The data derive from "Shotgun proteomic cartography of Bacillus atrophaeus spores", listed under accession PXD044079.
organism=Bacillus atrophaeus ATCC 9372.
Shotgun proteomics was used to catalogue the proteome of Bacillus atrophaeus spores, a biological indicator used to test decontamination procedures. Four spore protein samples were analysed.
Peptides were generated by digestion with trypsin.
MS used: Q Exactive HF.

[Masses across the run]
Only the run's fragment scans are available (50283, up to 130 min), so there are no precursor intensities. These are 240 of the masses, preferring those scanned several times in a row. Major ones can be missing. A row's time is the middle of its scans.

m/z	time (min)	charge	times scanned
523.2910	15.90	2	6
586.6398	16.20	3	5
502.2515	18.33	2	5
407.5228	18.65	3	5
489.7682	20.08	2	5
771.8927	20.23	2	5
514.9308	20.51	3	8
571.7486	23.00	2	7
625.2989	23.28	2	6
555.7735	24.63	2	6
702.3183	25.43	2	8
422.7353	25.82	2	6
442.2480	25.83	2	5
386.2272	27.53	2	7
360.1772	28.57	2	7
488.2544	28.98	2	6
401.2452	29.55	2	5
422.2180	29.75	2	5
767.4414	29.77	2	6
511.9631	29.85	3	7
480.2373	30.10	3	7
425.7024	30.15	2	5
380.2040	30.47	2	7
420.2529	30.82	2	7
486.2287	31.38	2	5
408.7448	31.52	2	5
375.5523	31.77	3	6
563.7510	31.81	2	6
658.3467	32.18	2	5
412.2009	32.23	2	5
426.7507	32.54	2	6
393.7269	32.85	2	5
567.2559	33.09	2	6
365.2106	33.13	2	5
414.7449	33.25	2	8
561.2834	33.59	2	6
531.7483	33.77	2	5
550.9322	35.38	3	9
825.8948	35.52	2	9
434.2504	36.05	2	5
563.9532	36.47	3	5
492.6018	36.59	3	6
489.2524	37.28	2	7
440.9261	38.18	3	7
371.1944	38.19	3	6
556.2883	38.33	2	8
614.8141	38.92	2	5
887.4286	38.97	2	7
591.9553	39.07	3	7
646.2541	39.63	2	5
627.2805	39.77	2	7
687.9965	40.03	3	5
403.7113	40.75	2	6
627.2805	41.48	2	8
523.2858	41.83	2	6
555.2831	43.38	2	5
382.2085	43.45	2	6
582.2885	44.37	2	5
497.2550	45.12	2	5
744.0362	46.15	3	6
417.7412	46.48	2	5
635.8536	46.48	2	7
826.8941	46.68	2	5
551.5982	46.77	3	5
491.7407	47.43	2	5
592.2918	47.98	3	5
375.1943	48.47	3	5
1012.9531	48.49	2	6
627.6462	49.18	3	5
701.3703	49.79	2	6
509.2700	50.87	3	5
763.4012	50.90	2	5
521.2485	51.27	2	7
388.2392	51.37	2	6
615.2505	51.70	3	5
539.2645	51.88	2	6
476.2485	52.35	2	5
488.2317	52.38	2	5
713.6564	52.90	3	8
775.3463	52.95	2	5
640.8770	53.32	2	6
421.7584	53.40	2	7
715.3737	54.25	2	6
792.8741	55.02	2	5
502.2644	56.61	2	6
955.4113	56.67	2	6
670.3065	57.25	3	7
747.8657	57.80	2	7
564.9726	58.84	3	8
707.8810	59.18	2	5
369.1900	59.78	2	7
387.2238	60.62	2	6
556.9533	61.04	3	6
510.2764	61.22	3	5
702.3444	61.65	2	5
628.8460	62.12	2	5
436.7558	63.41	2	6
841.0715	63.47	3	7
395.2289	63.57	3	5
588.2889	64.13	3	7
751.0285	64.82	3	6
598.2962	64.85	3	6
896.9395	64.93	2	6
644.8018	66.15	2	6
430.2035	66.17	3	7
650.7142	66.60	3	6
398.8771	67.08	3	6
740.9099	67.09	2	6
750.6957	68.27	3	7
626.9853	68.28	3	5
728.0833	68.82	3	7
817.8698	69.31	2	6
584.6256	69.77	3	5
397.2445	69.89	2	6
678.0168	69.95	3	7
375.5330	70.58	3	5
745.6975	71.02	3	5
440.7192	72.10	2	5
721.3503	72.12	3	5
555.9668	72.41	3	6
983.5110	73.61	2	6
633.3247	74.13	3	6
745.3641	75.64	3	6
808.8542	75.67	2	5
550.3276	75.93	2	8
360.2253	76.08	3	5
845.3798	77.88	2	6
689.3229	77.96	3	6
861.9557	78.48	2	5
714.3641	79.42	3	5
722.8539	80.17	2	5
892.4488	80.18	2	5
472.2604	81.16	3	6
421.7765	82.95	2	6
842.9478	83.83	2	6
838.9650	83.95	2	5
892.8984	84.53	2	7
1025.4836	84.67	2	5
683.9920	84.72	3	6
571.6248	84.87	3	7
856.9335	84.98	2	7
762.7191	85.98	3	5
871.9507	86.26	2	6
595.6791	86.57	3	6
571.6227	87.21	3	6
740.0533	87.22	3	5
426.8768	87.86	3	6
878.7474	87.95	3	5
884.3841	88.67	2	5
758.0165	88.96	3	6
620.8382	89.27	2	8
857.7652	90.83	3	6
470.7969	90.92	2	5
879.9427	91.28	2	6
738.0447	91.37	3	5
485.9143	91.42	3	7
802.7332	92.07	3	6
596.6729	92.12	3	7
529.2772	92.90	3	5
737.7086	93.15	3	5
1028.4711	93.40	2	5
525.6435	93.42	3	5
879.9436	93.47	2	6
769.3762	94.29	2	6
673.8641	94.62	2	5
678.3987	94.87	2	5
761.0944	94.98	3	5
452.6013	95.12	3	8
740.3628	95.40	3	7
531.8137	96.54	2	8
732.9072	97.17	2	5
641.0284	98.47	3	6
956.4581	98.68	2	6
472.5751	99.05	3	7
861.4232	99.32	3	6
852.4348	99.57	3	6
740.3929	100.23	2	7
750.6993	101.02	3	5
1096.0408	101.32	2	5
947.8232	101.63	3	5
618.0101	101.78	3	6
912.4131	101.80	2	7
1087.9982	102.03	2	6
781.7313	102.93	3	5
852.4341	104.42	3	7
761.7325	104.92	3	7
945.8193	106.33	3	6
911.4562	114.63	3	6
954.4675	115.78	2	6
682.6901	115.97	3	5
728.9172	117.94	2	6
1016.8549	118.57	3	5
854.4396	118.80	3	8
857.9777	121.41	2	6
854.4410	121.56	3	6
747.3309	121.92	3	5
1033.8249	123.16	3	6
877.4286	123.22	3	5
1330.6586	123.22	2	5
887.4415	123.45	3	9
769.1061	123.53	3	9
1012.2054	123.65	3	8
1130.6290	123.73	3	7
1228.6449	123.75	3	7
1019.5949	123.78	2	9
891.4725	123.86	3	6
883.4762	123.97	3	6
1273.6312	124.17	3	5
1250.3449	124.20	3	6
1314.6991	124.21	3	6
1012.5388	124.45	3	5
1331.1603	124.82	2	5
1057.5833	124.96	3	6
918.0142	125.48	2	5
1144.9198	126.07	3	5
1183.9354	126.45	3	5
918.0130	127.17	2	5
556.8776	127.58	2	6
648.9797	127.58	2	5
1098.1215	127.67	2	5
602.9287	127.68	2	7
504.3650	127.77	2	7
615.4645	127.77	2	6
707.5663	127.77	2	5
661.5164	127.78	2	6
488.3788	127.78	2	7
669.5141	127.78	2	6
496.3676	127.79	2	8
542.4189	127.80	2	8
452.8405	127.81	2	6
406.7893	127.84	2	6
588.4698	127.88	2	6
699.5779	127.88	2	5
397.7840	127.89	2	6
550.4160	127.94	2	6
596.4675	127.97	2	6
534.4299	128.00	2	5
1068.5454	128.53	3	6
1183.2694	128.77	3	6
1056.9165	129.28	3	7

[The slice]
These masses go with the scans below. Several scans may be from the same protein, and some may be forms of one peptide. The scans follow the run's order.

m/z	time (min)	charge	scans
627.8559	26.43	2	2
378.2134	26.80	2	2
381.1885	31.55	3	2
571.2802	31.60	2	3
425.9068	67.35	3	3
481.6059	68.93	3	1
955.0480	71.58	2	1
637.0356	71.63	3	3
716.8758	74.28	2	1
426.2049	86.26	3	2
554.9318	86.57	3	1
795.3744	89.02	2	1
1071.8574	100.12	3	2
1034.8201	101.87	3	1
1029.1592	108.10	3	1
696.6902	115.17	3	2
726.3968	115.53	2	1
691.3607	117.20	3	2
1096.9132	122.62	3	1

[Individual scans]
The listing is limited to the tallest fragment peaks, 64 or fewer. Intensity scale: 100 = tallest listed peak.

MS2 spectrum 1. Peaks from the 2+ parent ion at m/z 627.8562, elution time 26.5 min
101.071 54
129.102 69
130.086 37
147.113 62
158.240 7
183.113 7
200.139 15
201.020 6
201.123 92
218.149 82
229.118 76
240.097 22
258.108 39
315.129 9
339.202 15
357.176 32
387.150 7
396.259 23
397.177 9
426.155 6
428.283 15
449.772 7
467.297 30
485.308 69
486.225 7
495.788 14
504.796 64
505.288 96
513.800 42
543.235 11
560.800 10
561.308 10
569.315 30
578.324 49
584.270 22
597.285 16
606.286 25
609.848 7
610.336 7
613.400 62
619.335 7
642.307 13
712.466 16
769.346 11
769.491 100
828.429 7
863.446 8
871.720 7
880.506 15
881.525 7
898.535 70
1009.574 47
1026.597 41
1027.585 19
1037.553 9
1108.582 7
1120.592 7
Explained peaks: y1 +K = 147.113, y2 +A = 218.149, y4 +PI = 428.283, y5 +G = 485.308, y6 +K = 613.400, y7 +V = 712.466, y8 +G = 769.491, y9 +E = 898.535, y9²⁺ = 449.772, y10 +Q = 1026.597, y10²⁺ = 513.800, y11²⁺ +E = 578.324, b2 +VE = 229.118, b3 +Q = 357.176, b4 +E = 486.225, b5 +G = 543.235, b6 +V = 642.307, b10 = 1037.553, b11 +A = 1108.582, y1-H2O = 129.102, y1-NH3 = 130.086, y2-H2O = 200.139, y10-NH3 = 1009.574, y10-H2O²⁺ = 504.796, y10-NH3²⁺ = 505.288, y11-H2O²⁺ = 569.315, a2 = 201.123, precursor-NH3²⁺ = 619.335, internal EQ-H2O = 240.097, internal EQ = 258.108, internal QEG = 315.129, internal GPIA = 339.202, internal EQE = 387.150, internal KGPI = 396.259, imm Q = 101.071
ID: VEQEGVKGPIAK (99%)
From: Aspartate--tRNA(Asp/Asn) ligase (aspS, A0ABM5LZS3)

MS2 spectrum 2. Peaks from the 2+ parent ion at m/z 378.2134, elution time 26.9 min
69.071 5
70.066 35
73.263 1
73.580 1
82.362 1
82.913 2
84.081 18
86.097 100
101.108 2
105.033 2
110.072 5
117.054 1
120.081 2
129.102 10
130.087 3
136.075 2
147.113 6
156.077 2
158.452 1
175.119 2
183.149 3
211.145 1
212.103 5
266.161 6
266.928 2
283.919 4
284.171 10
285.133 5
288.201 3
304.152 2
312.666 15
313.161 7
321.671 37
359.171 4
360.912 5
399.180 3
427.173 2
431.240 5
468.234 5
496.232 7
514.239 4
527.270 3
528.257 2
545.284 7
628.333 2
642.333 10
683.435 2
Explained peaks: -
ID: no peptide assigned

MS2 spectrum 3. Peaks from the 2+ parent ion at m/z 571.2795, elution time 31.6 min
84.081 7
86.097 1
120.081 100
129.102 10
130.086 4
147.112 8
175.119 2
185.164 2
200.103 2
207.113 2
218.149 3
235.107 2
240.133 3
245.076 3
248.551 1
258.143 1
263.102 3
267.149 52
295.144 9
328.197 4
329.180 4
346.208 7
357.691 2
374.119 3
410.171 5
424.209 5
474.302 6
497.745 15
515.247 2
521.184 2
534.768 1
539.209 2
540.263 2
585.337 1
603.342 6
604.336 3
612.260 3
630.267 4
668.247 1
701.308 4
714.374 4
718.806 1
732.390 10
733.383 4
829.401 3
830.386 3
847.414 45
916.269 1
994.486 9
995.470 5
Explained peaks: y1 +K = 147.112, y2 +A = 218.149, y3 +Q = 346.208, y4 +K = 474.302, y5 +E = 603.342, y6 +E = 732.390, y7 +D = 847.414, y7²⁺ = 424.209, y8 +F = 994.486, y8²⁺ = 497.745, b2 +FF = 295.144, b3 +D = 410.171, b4 +E = 539.209, y1-H2O = 129.102, y1-NH3 = 130.086, y3-H2O = 328.197, y3-NH3 = 329.180, y5-H2O = 585.337, y6-H2O = 714.374, y6-H2O²⁺ = 357.691, y7-H2O = 829.401, y7-NH3 = 830.386, a2 = 267.149, internal QA = 200.103, internal FD-CO = 235.107, internal EK-H2O = 240.133, internal DE = 245.076, internal EK = 258.143, internal FD = 263.102, internal DEE = 374.119, internal EEKQ = 515.247, internal FDEE = 521.184, imm K-NH3 = 84.081, imm F = 120.081
ID: FFDEEKQAK (99%)
From: Aspartate--tRNA(Asp/Asn) ligase (aspS, A0ABM5LZS3)

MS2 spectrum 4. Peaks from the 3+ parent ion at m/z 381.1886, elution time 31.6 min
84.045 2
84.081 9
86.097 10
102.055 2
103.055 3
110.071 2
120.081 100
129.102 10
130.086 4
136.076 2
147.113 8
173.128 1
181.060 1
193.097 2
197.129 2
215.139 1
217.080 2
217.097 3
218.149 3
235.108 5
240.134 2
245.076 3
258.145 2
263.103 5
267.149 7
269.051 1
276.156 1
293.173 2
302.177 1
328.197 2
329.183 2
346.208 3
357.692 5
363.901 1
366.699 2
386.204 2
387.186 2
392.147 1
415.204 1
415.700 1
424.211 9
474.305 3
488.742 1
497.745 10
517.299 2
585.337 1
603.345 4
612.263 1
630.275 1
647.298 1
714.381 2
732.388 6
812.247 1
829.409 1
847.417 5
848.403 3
The same neutral mass as scan 3, in a different charge state and at about the same time. The peaks in common include that scan's y2, y3, y4, y5, y6, y7, y7²⁺ and y8²⁺.
Explained peaks: y1 +K = 147.113, y2 +A = 218.149, y3 +Q = 346.208, y4 +K = 474.305, y5 +E = 603.345, y5²⁺ = 302.177, y6 +E = 732.388, y6²⁺ = 366.699, y7 +D = 847.417, y7²⁺ = 424.211, y8²⁺ +F = 497.745, y1-H2O = 129.102, y1-NH3 = 130.086, y3-H2O = 328.197, y3-NH3 = 329.183, y5-H2O = 585.337, y5-H2O²⁺ = 293.173, y6-H2O = 714.381, y6-H2O²⁺ = 357.692, y7-H2O = 829.409, y7-H2O²⁺ = 415.204, y7-NH3²⁺ = 415.700, y8-H2O²⁺ = 488.742, a2 = 267.149, internal DE-CO = 217.080, internal FD-CO = 235.108, internal EK-H2O = 240.134, internal DE = 245.076, internal EK = 258.145, internal FD = 263.103, internal EKQ = 386.204, internal EEK = 387.186, internal FDE = 392.147, imm E-H2O = 84.045, imm K-NH3 = 84.081, imm E = 102.055, imm F = 120.081
ID: FFDEEKQAK (99%)
From: Aspartate--tRNA(Asp/Asn) ligase (aspS, A0ABM5LZS3)

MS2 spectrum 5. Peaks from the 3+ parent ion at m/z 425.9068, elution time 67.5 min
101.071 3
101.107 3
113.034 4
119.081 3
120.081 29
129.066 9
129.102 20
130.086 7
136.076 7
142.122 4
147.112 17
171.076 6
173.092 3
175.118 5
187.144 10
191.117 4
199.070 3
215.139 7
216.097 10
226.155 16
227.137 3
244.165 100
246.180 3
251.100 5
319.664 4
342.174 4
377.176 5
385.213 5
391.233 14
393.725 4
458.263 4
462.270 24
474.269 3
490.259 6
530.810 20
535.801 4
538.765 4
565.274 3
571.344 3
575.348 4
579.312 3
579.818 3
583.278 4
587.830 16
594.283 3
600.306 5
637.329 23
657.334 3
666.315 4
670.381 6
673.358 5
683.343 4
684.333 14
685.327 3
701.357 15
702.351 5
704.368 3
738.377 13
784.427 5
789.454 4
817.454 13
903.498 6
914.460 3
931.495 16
Explained peaks: y1 +K = 147.112, y2 +P = 244.165, y3 +F = 391.233, y4 +A = 462.270, y5 +I = 575.348, y8²⁺ +RDT = 474.269, y9²⁺ +L = 530.810, y10²⁺ +N = 587.830, b2 +TN = 216.097, b5 +LRD = 600.306, b6 +T = 701.357, y1-H2O = 129.102, y1-NH3 = 130.086, y2-H2O = 226.155, y2-NH3 = 227.137, y10-NH3²⁺ = 579.312, b2-NH3 = 199.070, b5-NH3 = 583.278, b6-H2O = 683.343, b6-NH3 = 684.333, b6-H2O²⁺ = 342.174, a6 = 673.358, internal TI-CO = 187.144, internal TI = 215.139, imm K = 101.107, imm F = 120.081, y10-NH3²⁺ isotope = 579.818
ID: TNLRDTIAFPK (99%)
From: Aspartate--tRNA(Asp/Asn) ligase (aspS, A0ABM5LZS3)

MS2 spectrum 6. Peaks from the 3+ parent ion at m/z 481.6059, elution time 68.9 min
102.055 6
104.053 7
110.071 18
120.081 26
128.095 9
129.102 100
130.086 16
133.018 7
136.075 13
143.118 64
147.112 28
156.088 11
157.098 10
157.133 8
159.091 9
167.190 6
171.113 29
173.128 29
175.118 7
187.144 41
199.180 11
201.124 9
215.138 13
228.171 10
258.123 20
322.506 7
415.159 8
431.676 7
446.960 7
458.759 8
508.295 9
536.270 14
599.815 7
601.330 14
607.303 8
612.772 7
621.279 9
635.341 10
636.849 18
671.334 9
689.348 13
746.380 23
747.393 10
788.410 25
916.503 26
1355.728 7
Explained peaks: y1 +K = 147.112, y6 = 689.348, y7 +V = 788.410, y8 +K = 916.503, y8²⁺ = 458.759, y9²⁺ +V = 508.295, y10²⁺ +W = 601.330, y11²⁺ +A = 636.849, b2 +GL = 171.113, y1-H2O = 129.102, y1-NH3 = 130.086, y2-H2O = 228.171, y6-H2O = 671.334, a2 = 143.118, imm E = 102.055, imm W = 159.091
ID: GLAWVKVEQEGVK (99%)
From: Aspartate--tRNA(Asp/Asn) ligase (aspS, A0ABM5LZS3)

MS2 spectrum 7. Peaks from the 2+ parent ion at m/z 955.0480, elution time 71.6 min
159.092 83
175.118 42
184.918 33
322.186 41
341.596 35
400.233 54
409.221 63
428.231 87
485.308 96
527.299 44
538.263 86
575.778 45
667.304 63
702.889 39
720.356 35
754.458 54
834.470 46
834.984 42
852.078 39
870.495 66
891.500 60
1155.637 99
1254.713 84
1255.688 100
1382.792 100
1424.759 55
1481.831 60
Compared with scan 6, the neutral mass is about 466.29 Da heavier. Shifted by that mass, divided by the ion's charge: that scan's y6 to 1155.637 (y11 here), y7 to 1254.713 (y12 here), y8 to 1382.792 (y13 here), y10²⁺ to 834.470 (y15²⁺ here).
Explained peaks: y5 = 485.308, y11 = 1155.637, y12 +V = 1254.713, y13 +K = 1382.792, y15²⁺ +WV = 834.470, b4 = 428.231, b5 +V = 527.299, b7 +KV = 754.458, b14 = 1481.831, a4 = 400.233, imm W = 159.092
ID: GLAWVKVEQEGVKGPIAK (90%)
From: Aspartate--tRNA(Asp/Asn) ligase (aspS, A0ABM5LZS3)

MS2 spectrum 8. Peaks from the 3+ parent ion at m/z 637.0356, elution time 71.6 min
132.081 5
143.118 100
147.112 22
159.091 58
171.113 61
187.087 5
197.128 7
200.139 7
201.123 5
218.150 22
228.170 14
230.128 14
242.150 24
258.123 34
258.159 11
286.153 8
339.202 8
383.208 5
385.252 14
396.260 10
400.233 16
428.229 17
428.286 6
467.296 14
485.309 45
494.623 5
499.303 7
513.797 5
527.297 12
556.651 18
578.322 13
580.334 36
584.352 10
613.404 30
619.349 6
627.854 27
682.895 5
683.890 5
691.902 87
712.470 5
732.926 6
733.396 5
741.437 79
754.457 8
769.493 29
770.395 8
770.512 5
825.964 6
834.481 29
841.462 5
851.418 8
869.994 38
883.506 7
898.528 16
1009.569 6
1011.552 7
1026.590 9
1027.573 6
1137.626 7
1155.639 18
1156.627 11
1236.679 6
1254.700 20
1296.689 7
Same neutral mass as scan 7, in a different charge state and at about the same time. Recurring here: that scan's b4, b5, b7, y5, y11, y12 and y15²⁺.
Explained peaks: y1 +K = 147.112, y2 +A = 218.150, y4 +PI = 428.286, y5 +G = 485.309, y6 +K = 613.404, y7 +V = 712.470, y8 +G = 769.493, y8²⁺ = 385.252, y9 +E = 898.528, y10 +Q = 1026.590, y10²⁺ = 513.797, y11 +E = 1155.639, y11²⁺ = 578.322, y12 +V = 1254.700, y12²⁺ = 627.854, y13²⁺ +K = 691.902, y14²⁺ +V = 741.437, y15²⁺ +W = 834.481, y15³⁺ = 556.651, y16²⁺ +A = 869.994, y16³⁺ = 580.334, b2 +GL = 171.113, b3 +A = 242.150, b4 +W = 428.229, b5 +V = 527.297, b7 +KV = 754.457, b8 +E = 883.506, b9 +Q = 1011.552, b12 +EGV = 1296.689, y2-H2O = 200.139, y2-NH3 = 201.123, y10-NH3 = 1009.569, y11-H2O = 1137.626, y12-H2O = 1236.679, y12-NH3²⁺ = 619.349, y13-H2O²⁺ = 682.895, y14-NH3²⁺ = 732.926, y15-NH3²⁺ = 825.964, a2 = 143.118, a4 = 400.233, a5 = 499.303, internal VK = 228.170, internal AW-CO = 230.128, internal AW = 258.123, internal WV-CO = 258.159, internal WV = 286.153, internal GPIA = 339.202, internal KGPI = 396.260, imm W = 159.091
ID: GLAWVKVEQEGVKGPIAK (99%)
From: Aspartate--tRNA(Asp/Asn) ligase (aspS, A0ABM5LZS3)

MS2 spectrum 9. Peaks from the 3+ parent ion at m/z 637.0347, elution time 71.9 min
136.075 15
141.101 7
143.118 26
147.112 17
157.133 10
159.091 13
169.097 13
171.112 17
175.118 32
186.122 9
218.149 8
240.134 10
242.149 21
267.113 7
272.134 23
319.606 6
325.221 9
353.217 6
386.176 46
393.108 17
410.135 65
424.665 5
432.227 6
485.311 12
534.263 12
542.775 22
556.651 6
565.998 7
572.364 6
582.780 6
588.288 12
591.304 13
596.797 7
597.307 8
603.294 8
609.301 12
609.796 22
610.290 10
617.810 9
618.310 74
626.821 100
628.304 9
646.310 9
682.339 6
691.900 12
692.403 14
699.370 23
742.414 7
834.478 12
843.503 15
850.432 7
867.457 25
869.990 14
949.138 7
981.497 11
Same precursor as scan 8 and at about the same time. Shared peaks include scan 8's b3, y1, y2, y5, y13²⁺, y15²⁺, y15³⁺ and y16²⁺.
Explained peaks: y1 +K = 147.112, y2 +A = 218.149, y5 +GPI = 485.311, y13²⁺ = 691.900, y15²⁺ +WV = 834.478, y15³⁺ = 556.651, y16²⁺ +A = 869.990, b2 +GL = 171.112, b3 +A = 242.149, a2 = 143.118, imm W = 159.091, y13²⁺ isotope = 692.403
ID: GLAWVKVEQEGVKGPIAK (90%)
From: Aspartate--tRNA(Asp/Asn) ligase (aspS, A0ABM5LZS3)

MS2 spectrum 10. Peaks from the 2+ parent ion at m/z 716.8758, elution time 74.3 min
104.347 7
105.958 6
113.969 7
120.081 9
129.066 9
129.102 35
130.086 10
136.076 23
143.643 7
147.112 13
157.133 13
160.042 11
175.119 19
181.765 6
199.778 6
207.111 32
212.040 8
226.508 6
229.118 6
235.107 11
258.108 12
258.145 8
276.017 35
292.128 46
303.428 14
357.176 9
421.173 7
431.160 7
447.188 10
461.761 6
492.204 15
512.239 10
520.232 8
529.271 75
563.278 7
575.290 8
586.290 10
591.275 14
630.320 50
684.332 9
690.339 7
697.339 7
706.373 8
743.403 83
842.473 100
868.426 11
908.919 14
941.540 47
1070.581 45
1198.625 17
Explained peaks: y1 +R = 175.119, y5 = 529.271, y6 +T = 630.320, y7 +L = 743.403, y8 +V = 842.473, y9 +V = 941.540, y10 +E = 1070.581, b2 +AY = 235.107, b3 +G = 292.128, b5 +AE = 492.204, b6 +V = 591.275, b7 +V = 690.339, a2 = 207.111, a6 = 563.278, internal GA = 129.066, internal EV = 229.118, internal GAE = 258.108, internal GAEV = 357.176, internal YGAE = 421.173, imm Y = 136.076
ID: AYGAEVVLTPGAER (99%)
From: Cysteine synthase (BATR1942_12790, A0ABM5LZY1)

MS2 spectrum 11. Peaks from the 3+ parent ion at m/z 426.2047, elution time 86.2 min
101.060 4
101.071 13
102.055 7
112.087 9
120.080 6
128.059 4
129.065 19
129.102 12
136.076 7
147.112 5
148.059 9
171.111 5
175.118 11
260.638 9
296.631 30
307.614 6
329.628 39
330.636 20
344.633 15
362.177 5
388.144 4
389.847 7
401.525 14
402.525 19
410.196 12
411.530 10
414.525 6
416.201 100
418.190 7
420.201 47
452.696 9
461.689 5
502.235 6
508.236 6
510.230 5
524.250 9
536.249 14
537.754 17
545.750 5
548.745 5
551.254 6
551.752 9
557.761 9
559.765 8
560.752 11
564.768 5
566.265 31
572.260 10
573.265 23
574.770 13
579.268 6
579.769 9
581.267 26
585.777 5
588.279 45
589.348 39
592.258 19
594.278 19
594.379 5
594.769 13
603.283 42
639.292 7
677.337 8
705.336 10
Explained peaks: -
ID: unassigned

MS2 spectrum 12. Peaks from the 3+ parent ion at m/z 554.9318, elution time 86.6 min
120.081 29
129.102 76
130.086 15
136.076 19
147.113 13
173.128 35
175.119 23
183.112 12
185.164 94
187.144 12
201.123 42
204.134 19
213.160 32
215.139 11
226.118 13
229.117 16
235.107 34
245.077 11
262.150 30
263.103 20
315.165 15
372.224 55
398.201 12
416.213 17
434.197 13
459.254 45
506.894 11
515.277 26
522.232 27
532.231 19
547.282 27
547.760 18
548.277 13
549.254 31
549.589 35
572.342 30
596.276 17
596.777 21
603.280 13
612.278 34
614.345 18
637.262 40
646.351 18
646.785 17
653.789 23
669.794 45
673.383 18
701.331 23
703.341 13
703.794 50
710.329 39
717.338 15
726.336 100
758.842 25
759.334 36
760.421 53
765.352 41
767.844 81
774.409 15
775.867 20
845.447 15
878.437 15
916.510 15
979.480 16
Explained peaks: -
ID: not identified

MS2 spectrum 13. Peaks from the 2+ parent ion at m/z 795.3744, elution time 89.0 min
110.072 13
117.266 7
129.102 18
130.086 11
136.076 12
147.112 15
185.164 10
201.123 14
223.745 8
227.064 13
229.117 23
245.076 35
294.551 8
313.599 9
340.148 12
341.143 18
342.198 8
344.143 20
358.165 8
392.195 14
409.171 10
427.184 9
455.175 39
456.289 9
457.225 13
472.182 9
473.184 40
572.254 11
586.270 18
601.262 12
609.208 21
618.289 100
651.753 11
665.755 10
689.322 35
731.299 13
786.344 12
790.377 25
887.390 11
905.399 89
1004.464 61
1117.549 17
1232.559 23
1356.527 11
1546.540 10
Explained peaks: y1 +K = 147.112, y3 +NM = 392.195, y5 +PE = 618.289, y6 +A = 689.322, y7 +T = 790.377, y8 +D = 905.399, y9 +V = 1004.464, y10 +L = 1117.549, y11 +D = 1232.559, b2 +ED = 245.076, b3 +L = 358.165, b4 +D = 473.184, b5 +L = 586.270, y1-H2O = 129.102, y1-NH3 = 130.086, y5-NH3 = 601.262, y8-H2O = 887.390, b2-H2O = 227.064, b3-H2O = 340.148, b4-H2O = 455.175, internal DL-CO = 201.123, internal DL = 229.117, internal PEN = 341.143, internal LDL = 342.198, internal DLD = 344.143, internal DLDL = 457.225, internal PENM = 472.182
ID: EDLDLVDTAPENMK (99%)
From: Aspartate--tRNA(Asp/Asn) ligase (aspS, A0ABM5LZS3)

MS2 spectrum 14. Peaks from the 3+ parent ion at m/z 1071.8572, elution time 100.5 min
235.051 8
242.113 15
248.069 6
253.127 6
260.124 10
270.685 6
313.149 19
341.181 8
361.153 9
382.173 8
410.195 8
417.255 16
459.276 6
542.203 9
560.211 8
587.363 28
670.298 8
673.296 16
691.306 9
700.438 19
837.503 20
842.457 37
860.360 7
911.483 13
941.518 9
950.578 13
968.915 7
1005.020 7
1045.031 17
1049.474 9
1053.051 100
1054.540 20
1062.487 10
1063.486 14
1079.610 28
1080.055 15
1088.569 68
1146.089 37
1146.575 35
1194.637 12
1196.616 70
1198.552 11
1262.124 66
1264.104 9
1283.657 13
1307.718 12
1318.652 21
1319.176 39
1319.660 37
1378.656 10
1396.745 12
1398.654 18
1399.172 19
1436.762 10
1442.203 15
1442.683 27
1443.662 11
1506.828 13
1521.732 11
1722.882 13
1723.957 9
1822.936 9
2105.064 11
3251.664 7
Explained peaks: y3 +NRK = 417.255, y5 +AV = 587.363, y6 +L = 700.438, y7 +H = 837.503, y8 +L = 950.578, y10 +DE = 1194.637, y11 +L = 1307.718, y13 +AQ = 1506.828, y15 +SE = 1722.882, y16²⁺ +V = 911.483, y19 +PGE = 2105.064, y19²⁺ = 1053.051, y20²⁺ +A = 1088.569, y21²⁺ +D = 1146.089, y22²⁺ +T = 1196.616, y23²⁺ +M = 1262.124, y24²⁺ +L = 1318.652, y26²⁺ +SC(+57.02) = 1442.203, b3 +TAS = 260.124, b7 = 691.306, b27²⁺ = 1399.172, y20-NH3²⁺ = 1080.055, b3-H2O = 242.113, b4-H2O = 313.149, b6-H2O = 560.211, b7-H2O = 673.296, internal SC(+57.02) = 248.069, internal SC(+57.02)L = 361.153
ID: TASASC(+57.02)LMTDAPGEVSEAQLDELHLAVNRK (99%)
From: Aspartate--tRNA(Asp/Asn) ligase (aspS, A0ABM5LZS3)

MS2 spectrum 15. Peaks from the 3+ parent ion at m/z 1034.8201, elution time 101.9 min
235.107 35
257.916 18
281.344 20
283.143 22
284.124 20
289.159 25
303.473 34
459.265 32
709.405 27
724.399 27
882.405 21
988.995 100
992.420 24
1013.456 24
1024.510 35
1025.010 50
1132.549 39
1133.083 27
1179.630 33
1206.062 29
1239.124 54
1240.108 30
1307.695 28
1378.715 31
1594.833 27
Explained peaks: y2 +NR = 289.159, y4 +AV = 459.265, y6 +HL = 709.405, y10 = 1179.630, y11 +Q = 1307.695, y12 +A = 1378.715, y14 +SE = 1594.833, y18²⁺ = 988.995, y19²⁺ +A = 1024.510, y21²⁺ +TD = 1132.549, y22²⁺ +M(+15.99) = 1206.062, internal DAP = 284.124, y19²⁺ isotope = 1025.010
ID: TASASC(+57.02)LM(+15.99)TDAPGEVSEAQLDELHLAVNR as its M+1 isotope (90%)
From: Aspartate--tRNA(Asp/Asn) ligase (aspS, A0ABM5LZS3)

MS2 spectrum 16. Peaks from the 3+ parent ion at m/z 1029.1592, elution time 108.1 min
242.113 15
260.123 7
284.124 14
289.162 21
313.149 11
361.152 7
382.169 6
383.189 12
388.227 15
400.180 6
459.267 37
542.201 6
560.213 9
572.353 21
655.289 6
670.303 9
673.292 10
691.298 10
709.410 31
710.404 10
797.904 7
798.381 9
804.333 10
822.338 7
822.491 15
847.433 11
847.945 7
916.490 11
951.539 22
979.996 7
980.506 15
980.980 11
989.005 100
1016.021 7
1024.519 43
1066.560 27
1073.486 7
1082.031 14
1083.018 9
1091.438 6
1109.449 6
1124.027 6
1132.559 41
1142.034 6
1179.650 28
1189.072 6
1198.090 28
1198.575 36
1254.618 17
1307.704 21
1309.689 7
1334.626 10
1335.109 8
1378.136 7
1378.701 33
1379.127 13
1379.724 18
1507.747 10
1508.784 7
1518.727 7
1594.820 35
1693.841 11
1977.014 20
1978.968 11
Relative to scan 14, the neutral mass is about 128.09 Da lighter. The peaks in common include that scan's b3 and b7. Moved by the same mass: that scan's y3 to 289.162 (y2 here), y5 to 459.267 (y4 here), y6 to 572.353 (y5 here), y7 to 709.410 (y6 here), y8 to 822.491 (y7 here).
Explained peaks: y2 +NR = 289.162, y3 +V = 388.227, y4 +A = 459.267, y5 +L = 572.353, y6 +H = 709.410, y7 +L = 822.491, y8 +E = 951.539, y9 +D = 1066.560, y10 +L = 1179.650, y11 +Q = 1307.704, y14 +SEA = 1594.820, y14²⁺ = 797.904, y15²⁺ +V = 847.433, y18 +PGE = 1977.014, y18²⁺ = 989.005, y19²⁺ +A = 1024.519, y20²⁺ +D = 1082.031, y21²⁺ +T = 1132.559, y22²⁺ +M = 1198.090, y23²⁺ +L = 1254.618, y24²⁺ +C(+57.02) = 1334.626, y25²⁺ +S = 1378.136, b3 +TAS = 260.123, b7 = 691.298, b8 +M = 822.338, b11 +TDA = 1109.449, y18-H2O²⁺ = 979.996, y18-NH3²⁺ = 980.506, y19-NH3²⁺ = 1016.021, y21-NH3²⁺ = 1124.027, y22-H2O²⁺ = 1189.072, b3-H2O = 242.113, b4-H2O = 313.149, b5-H2O = 400.180, b6-H2O = 560.213, b7-H2O = 673.292, b8-H2O = 804.333, b11-H2O = 1091.438, internal DAP = 284.124, internal SC(+57.02)L = 361.152, internal PGEV = 383.189
ID: TASASC(+57.02)LMTDAPGEVSEAQLDELHLAVNR (99%)
From: Aspartate--tRNA(Asp/Asn) ligase (aspS, A0ABM5LZS3)

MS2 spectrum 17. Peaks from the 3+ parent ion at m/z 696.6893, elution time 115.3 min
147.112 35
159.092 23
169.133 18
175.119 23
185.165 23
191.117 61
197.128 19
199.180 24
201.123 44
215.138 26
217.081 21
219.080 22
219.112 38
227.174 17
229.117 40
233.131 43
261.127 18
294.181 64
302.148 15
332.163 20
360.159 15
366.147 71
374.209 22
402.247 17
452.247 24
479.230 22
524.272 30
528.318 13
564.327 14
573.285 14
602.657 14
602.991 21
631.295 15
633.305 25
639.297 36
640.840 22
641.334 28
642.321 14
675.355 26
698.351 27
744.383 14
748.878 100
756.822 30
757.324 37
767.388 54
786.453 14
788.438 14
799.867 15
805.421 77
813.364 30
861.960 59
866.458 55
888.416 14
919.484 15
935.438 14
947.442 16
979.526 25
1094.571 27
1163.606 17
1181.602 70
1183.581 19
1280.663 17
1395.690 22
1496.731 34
Explained peaks: y1 +K = 147.112, y2 +F = 294.181, y4 +TE = 524.272, y5 +D = 639.297, y6 +K = 767.388, y7 +V = 866.458, y9 +DI = 1094.571, y10 +S = 1181.602, y11 +V = 1280.663, y11²⁺ = 640.840, y12 +D = 1395.690, y12²⁺ = 698.351, y13 +T = 1496.731, y13²⁺ = 748.878, y14²⁺ +L = 805.421, y15²⁺ +L = 861.960, b2 +FA = 219.112, b3 +M(+15.99) = 366.147, b4 +L = 479.230, b3-CH4SO = 302.148, b5-CH4SO = 528.318, b6-H2O = 675.355, a2 = 191.117, internal LT-H2O = 197.128, internal LL-CO = 199.180, internal DI-CO = 201.123, internal LT = 215.138, internal TD = 217.081, internal AM(+15.99) = 219.080, internal LL = 227.174, internal DI = 229.117, internal M(+15.99)L-CO = 233.131, internal M(+15.99)L = 261.127, internal AM(+15.99)L = 332.163, internal M(+15.99)LL = 374.209
ID: FAM(+15.99)LLTDVSDIVKDTEFK (99%)
From: Aspartate--tRNA(Asp/Asn) ligase (aspS, A0ABM5LZS3)

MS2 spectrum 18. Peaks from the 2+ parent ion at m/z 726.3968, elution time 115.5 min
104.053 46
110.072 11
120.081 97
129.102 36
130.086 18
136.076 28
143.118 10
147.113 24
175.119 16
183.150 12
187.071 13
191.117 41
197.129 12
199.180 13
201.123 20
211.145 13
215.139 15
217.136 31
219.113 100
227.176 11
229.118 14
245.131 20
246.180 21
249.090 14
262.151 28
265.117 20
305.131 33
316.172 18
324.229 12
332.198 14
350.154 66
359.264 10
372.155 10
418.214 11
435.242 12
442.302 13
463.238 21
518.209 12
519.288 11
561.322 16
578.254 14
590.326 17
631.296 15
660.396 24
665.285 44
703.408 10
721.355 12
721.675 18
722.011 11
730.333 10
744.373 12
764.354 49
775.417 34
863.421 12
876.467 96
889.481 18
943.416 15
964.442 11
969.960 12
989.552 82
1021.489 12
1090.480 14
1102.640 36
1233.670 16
Explained peaks: y1 +K = 147.113, y2 +V = 246.180, y3 +I = 359.264, y5 +SD = 561.322, y6 +V = 660.396, y7 +D = 775.417, y8 +T = 876.467, y9 +L = 989.552, y10 +L = 1102.640, y11 +M = 1233.670, b2 +FA = 219.113, b3 +M = 350.154, b4 +L = 463.238, y1-H2O = 129.102, y1-NH3 = 130.086, a2 = 191.117, a4 = 435.242, internal LT-H2O = 197.129, internal LL-CO = 199.180, internal DI-CO = 201.123, internal LT = 215.139, internal ML-CO = 217.136, internal LL = 227.176, internal DI = 229.118, internal ML = 245.131, imm M = 104.053, imm F = 120.081
ID: FAMLLTDVSDIVK (99%)
From: Aspartate--tRNA(Asp/Asn) ligase (aspS, A0ABM5LZS3)

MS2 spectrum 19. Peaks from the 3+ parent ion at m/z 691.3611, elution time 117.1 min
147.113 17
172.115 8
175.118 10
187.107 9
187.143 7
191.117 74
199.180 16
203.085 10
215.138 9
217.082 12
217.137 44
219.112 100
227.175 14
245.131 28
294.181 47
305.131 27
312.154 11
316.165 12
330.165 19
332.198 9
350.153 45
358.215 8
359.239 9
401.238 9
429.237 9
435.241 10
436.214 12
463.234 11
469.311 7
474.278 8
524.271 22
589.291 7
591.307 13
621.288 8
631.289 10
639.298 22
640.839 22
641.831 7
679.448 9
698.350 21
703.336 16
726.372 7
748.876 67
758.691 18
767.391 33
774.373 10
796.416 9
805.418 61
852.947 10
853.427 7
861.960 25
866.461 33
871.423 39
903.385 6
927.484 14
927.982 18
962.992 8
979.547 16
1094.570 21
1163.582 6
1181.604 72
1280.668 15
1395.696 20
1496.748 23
Compared with scan 17, this peptide measures about 15.98 Da lighter. Recurring here: scan 17's y11, y11²⁺, y12, y12²⁺, y13, y13²⁺, y14²⁺ and y15²⁺. Shifted by that mass: that scan's b3 to 350.153, b4 to 463.234.
Explained peaks: y1 +K = 147.113, y2 +F = 294.181, y4 +TE = 524.271, y5 +D = 639.298, y6 +K = 767.391, y7 +V = 866.461, y8 +I = 979.547, y9 +D = 1094.570, y10 +S = 1181.604, y10²⁺ = 591.307, y11 +V = 1280.668, y11²⁺ = 640.839, y12 +D = 1395.696, y12²⁺ = 698.350, y13 +T = 1496.748, y13²⁺ = 748.876, y14²⁺ +L = 805.418, y15²⁺ +L = 861.960, y16²⁺ +M = 927.484, y17²⁺ +A = 962.992, b2 +FA = 219.112, b3 +M = 350.153, b4 +L = 463.234, y5-H2O = 621.288, y10-H2O = 1163.582, y14-H2O²⁺ = 796.416, y15-H2O²⁺ = 852.947, a2 = 191.117, a4 = 435.241, internal VS = 187.107, internal LT-CO = 187.143, internal LL-CO = 199.180, internal AM = 203.085, internal LT = 215.138, internal TD = 217.082, internal ML-CO = 217.137, internal LL = 227.175, internal ML = 245.131, internal LTD-H2O = 312.154, internal LTD = 330.165, internal MLL = 358.215, internal LTDV = 429.237, y16²⁺ isotope = 927.982
ID: FAMLLTDVSDIVKDTEFK (99%)
From: Aspartate--tRNA(Asp/Asn) ligase (aspS, A0ABM5LZS3)

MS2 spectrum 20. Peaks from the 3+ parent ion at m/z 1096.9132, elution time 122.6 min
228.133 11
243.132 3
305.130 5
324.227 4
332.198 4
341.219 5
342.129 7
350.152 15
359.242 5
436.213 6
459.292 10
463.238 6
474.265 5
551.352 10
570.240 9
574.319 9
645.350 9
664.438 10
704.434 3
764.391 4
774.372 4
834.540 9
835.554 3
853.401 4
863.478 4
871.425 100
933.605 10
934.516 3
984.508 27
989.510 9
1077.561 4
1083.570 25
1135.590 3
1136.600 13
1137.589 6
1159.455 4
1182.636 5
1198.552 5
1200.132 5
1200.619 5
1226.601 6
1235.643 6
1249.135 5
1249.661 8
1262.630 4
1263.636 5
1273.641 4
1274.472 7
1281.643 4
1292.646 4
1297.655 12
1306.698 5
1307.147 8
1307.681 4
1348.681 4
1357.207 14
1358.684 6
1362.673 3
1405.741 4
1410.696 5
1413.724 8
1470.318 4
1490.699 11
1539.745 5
Relative to scan 19, the neutral mass is about 1216.66 Da heavier. Shared peaks include scan 19's b3 and b4. Moved by the same mass, divided by the ion's charge: scan 19's y12²⁺ to 1306.698 (y25²⁺ here), y13²⁺ to 1357.207 (y26²⁺ here), y14²⁺ to 1413.724 (y27²⁺ here).
Explained peaks: y5 = 459.292, y6 +N(+0.98) = 574.319, y7 +A = 645.350, y11 = 989.510, y12 +F = 1136.600, y13 +V = 1235.643, y25²⁺ = 1306.698, y26²⁺ +T = 1357.207, y27²⁺ +L = 1413.724, b3 +FAM = 350.152, b4 +L = 463.238, y25-H2O²⁺ = 1297.655, y26-NH3²⁺ = 1348.681, b7-H2O = 774.372
ID: FAMLLTDVSDIVKDTEFKVFSSAVAN(+0.98)GGVVK (90%)
From: Aspartate--tRNA(Asp/Asn) ligase (aspS, A0ABM5LZS3)

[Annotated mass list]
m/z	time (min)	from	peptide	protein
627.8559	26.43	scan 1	VEQEGVKGPIAK	aspS
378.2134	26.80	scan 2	not assigned	-
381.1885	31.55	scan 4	FFDEEKQAK	aspS
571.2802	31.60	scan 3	FFDEEKQAK	aspS
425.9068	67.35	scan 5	TNLRDTIAFPK	aspS
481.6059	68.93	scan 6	GLAWVKVEQEGVK	aspS
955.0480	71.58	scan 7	GLAWVKVEQEGVKGPIAK	aspS
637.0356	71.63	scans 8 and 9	GLAWVKVEQEGVKGPIAK	aspS
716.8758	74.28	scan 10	AYGAEVVLTPGAER	Cysteine synthase (A0ABM5LZY1)
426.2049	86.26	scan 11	not assigned	-
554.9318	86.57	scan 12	not assigned	-
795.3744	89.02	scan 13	EDLDLVDTAPENMK	aspS
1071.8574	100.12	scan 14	TASASC(+57.02)LMTDAPGEVSEAQLDELHLAVNRK	aspS
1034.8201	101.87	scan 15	TASASC(+57.02)LM(+15.99)TDAPGEVSEAQLDELHLAVNR as its M+1 isotope	aspS
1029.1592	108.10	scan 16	TASASC(+57.02)LMTDAPGEVSEAQLDELHLAVNR	aspS
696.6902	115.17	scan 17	FAM(+15.99)LLTDVSDIVKDTEFK	aspS
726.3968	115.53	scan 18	FAMLLTDVSDIVK	aspS
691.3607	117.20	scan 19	FAMLLTDVSDIVKDTEFK	aspS
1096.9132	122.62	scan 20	FAMLLTDVSDIVKDTEFKVFSSAVAN(+0.98)GGVVK	aspS

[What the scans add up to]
- Scans 1, 3, 4, 5, 6, 7, 8, 9, 13, 14, 15, 16, 17, 18, 19 and 20: 11 peptides of Aspartate--tRNA(Asp/Asn) ligase (aspS, A0ABM5LZS3). These scans cover residues 295-325, 355-381, 460-473 and 549-589 of its 592 residues.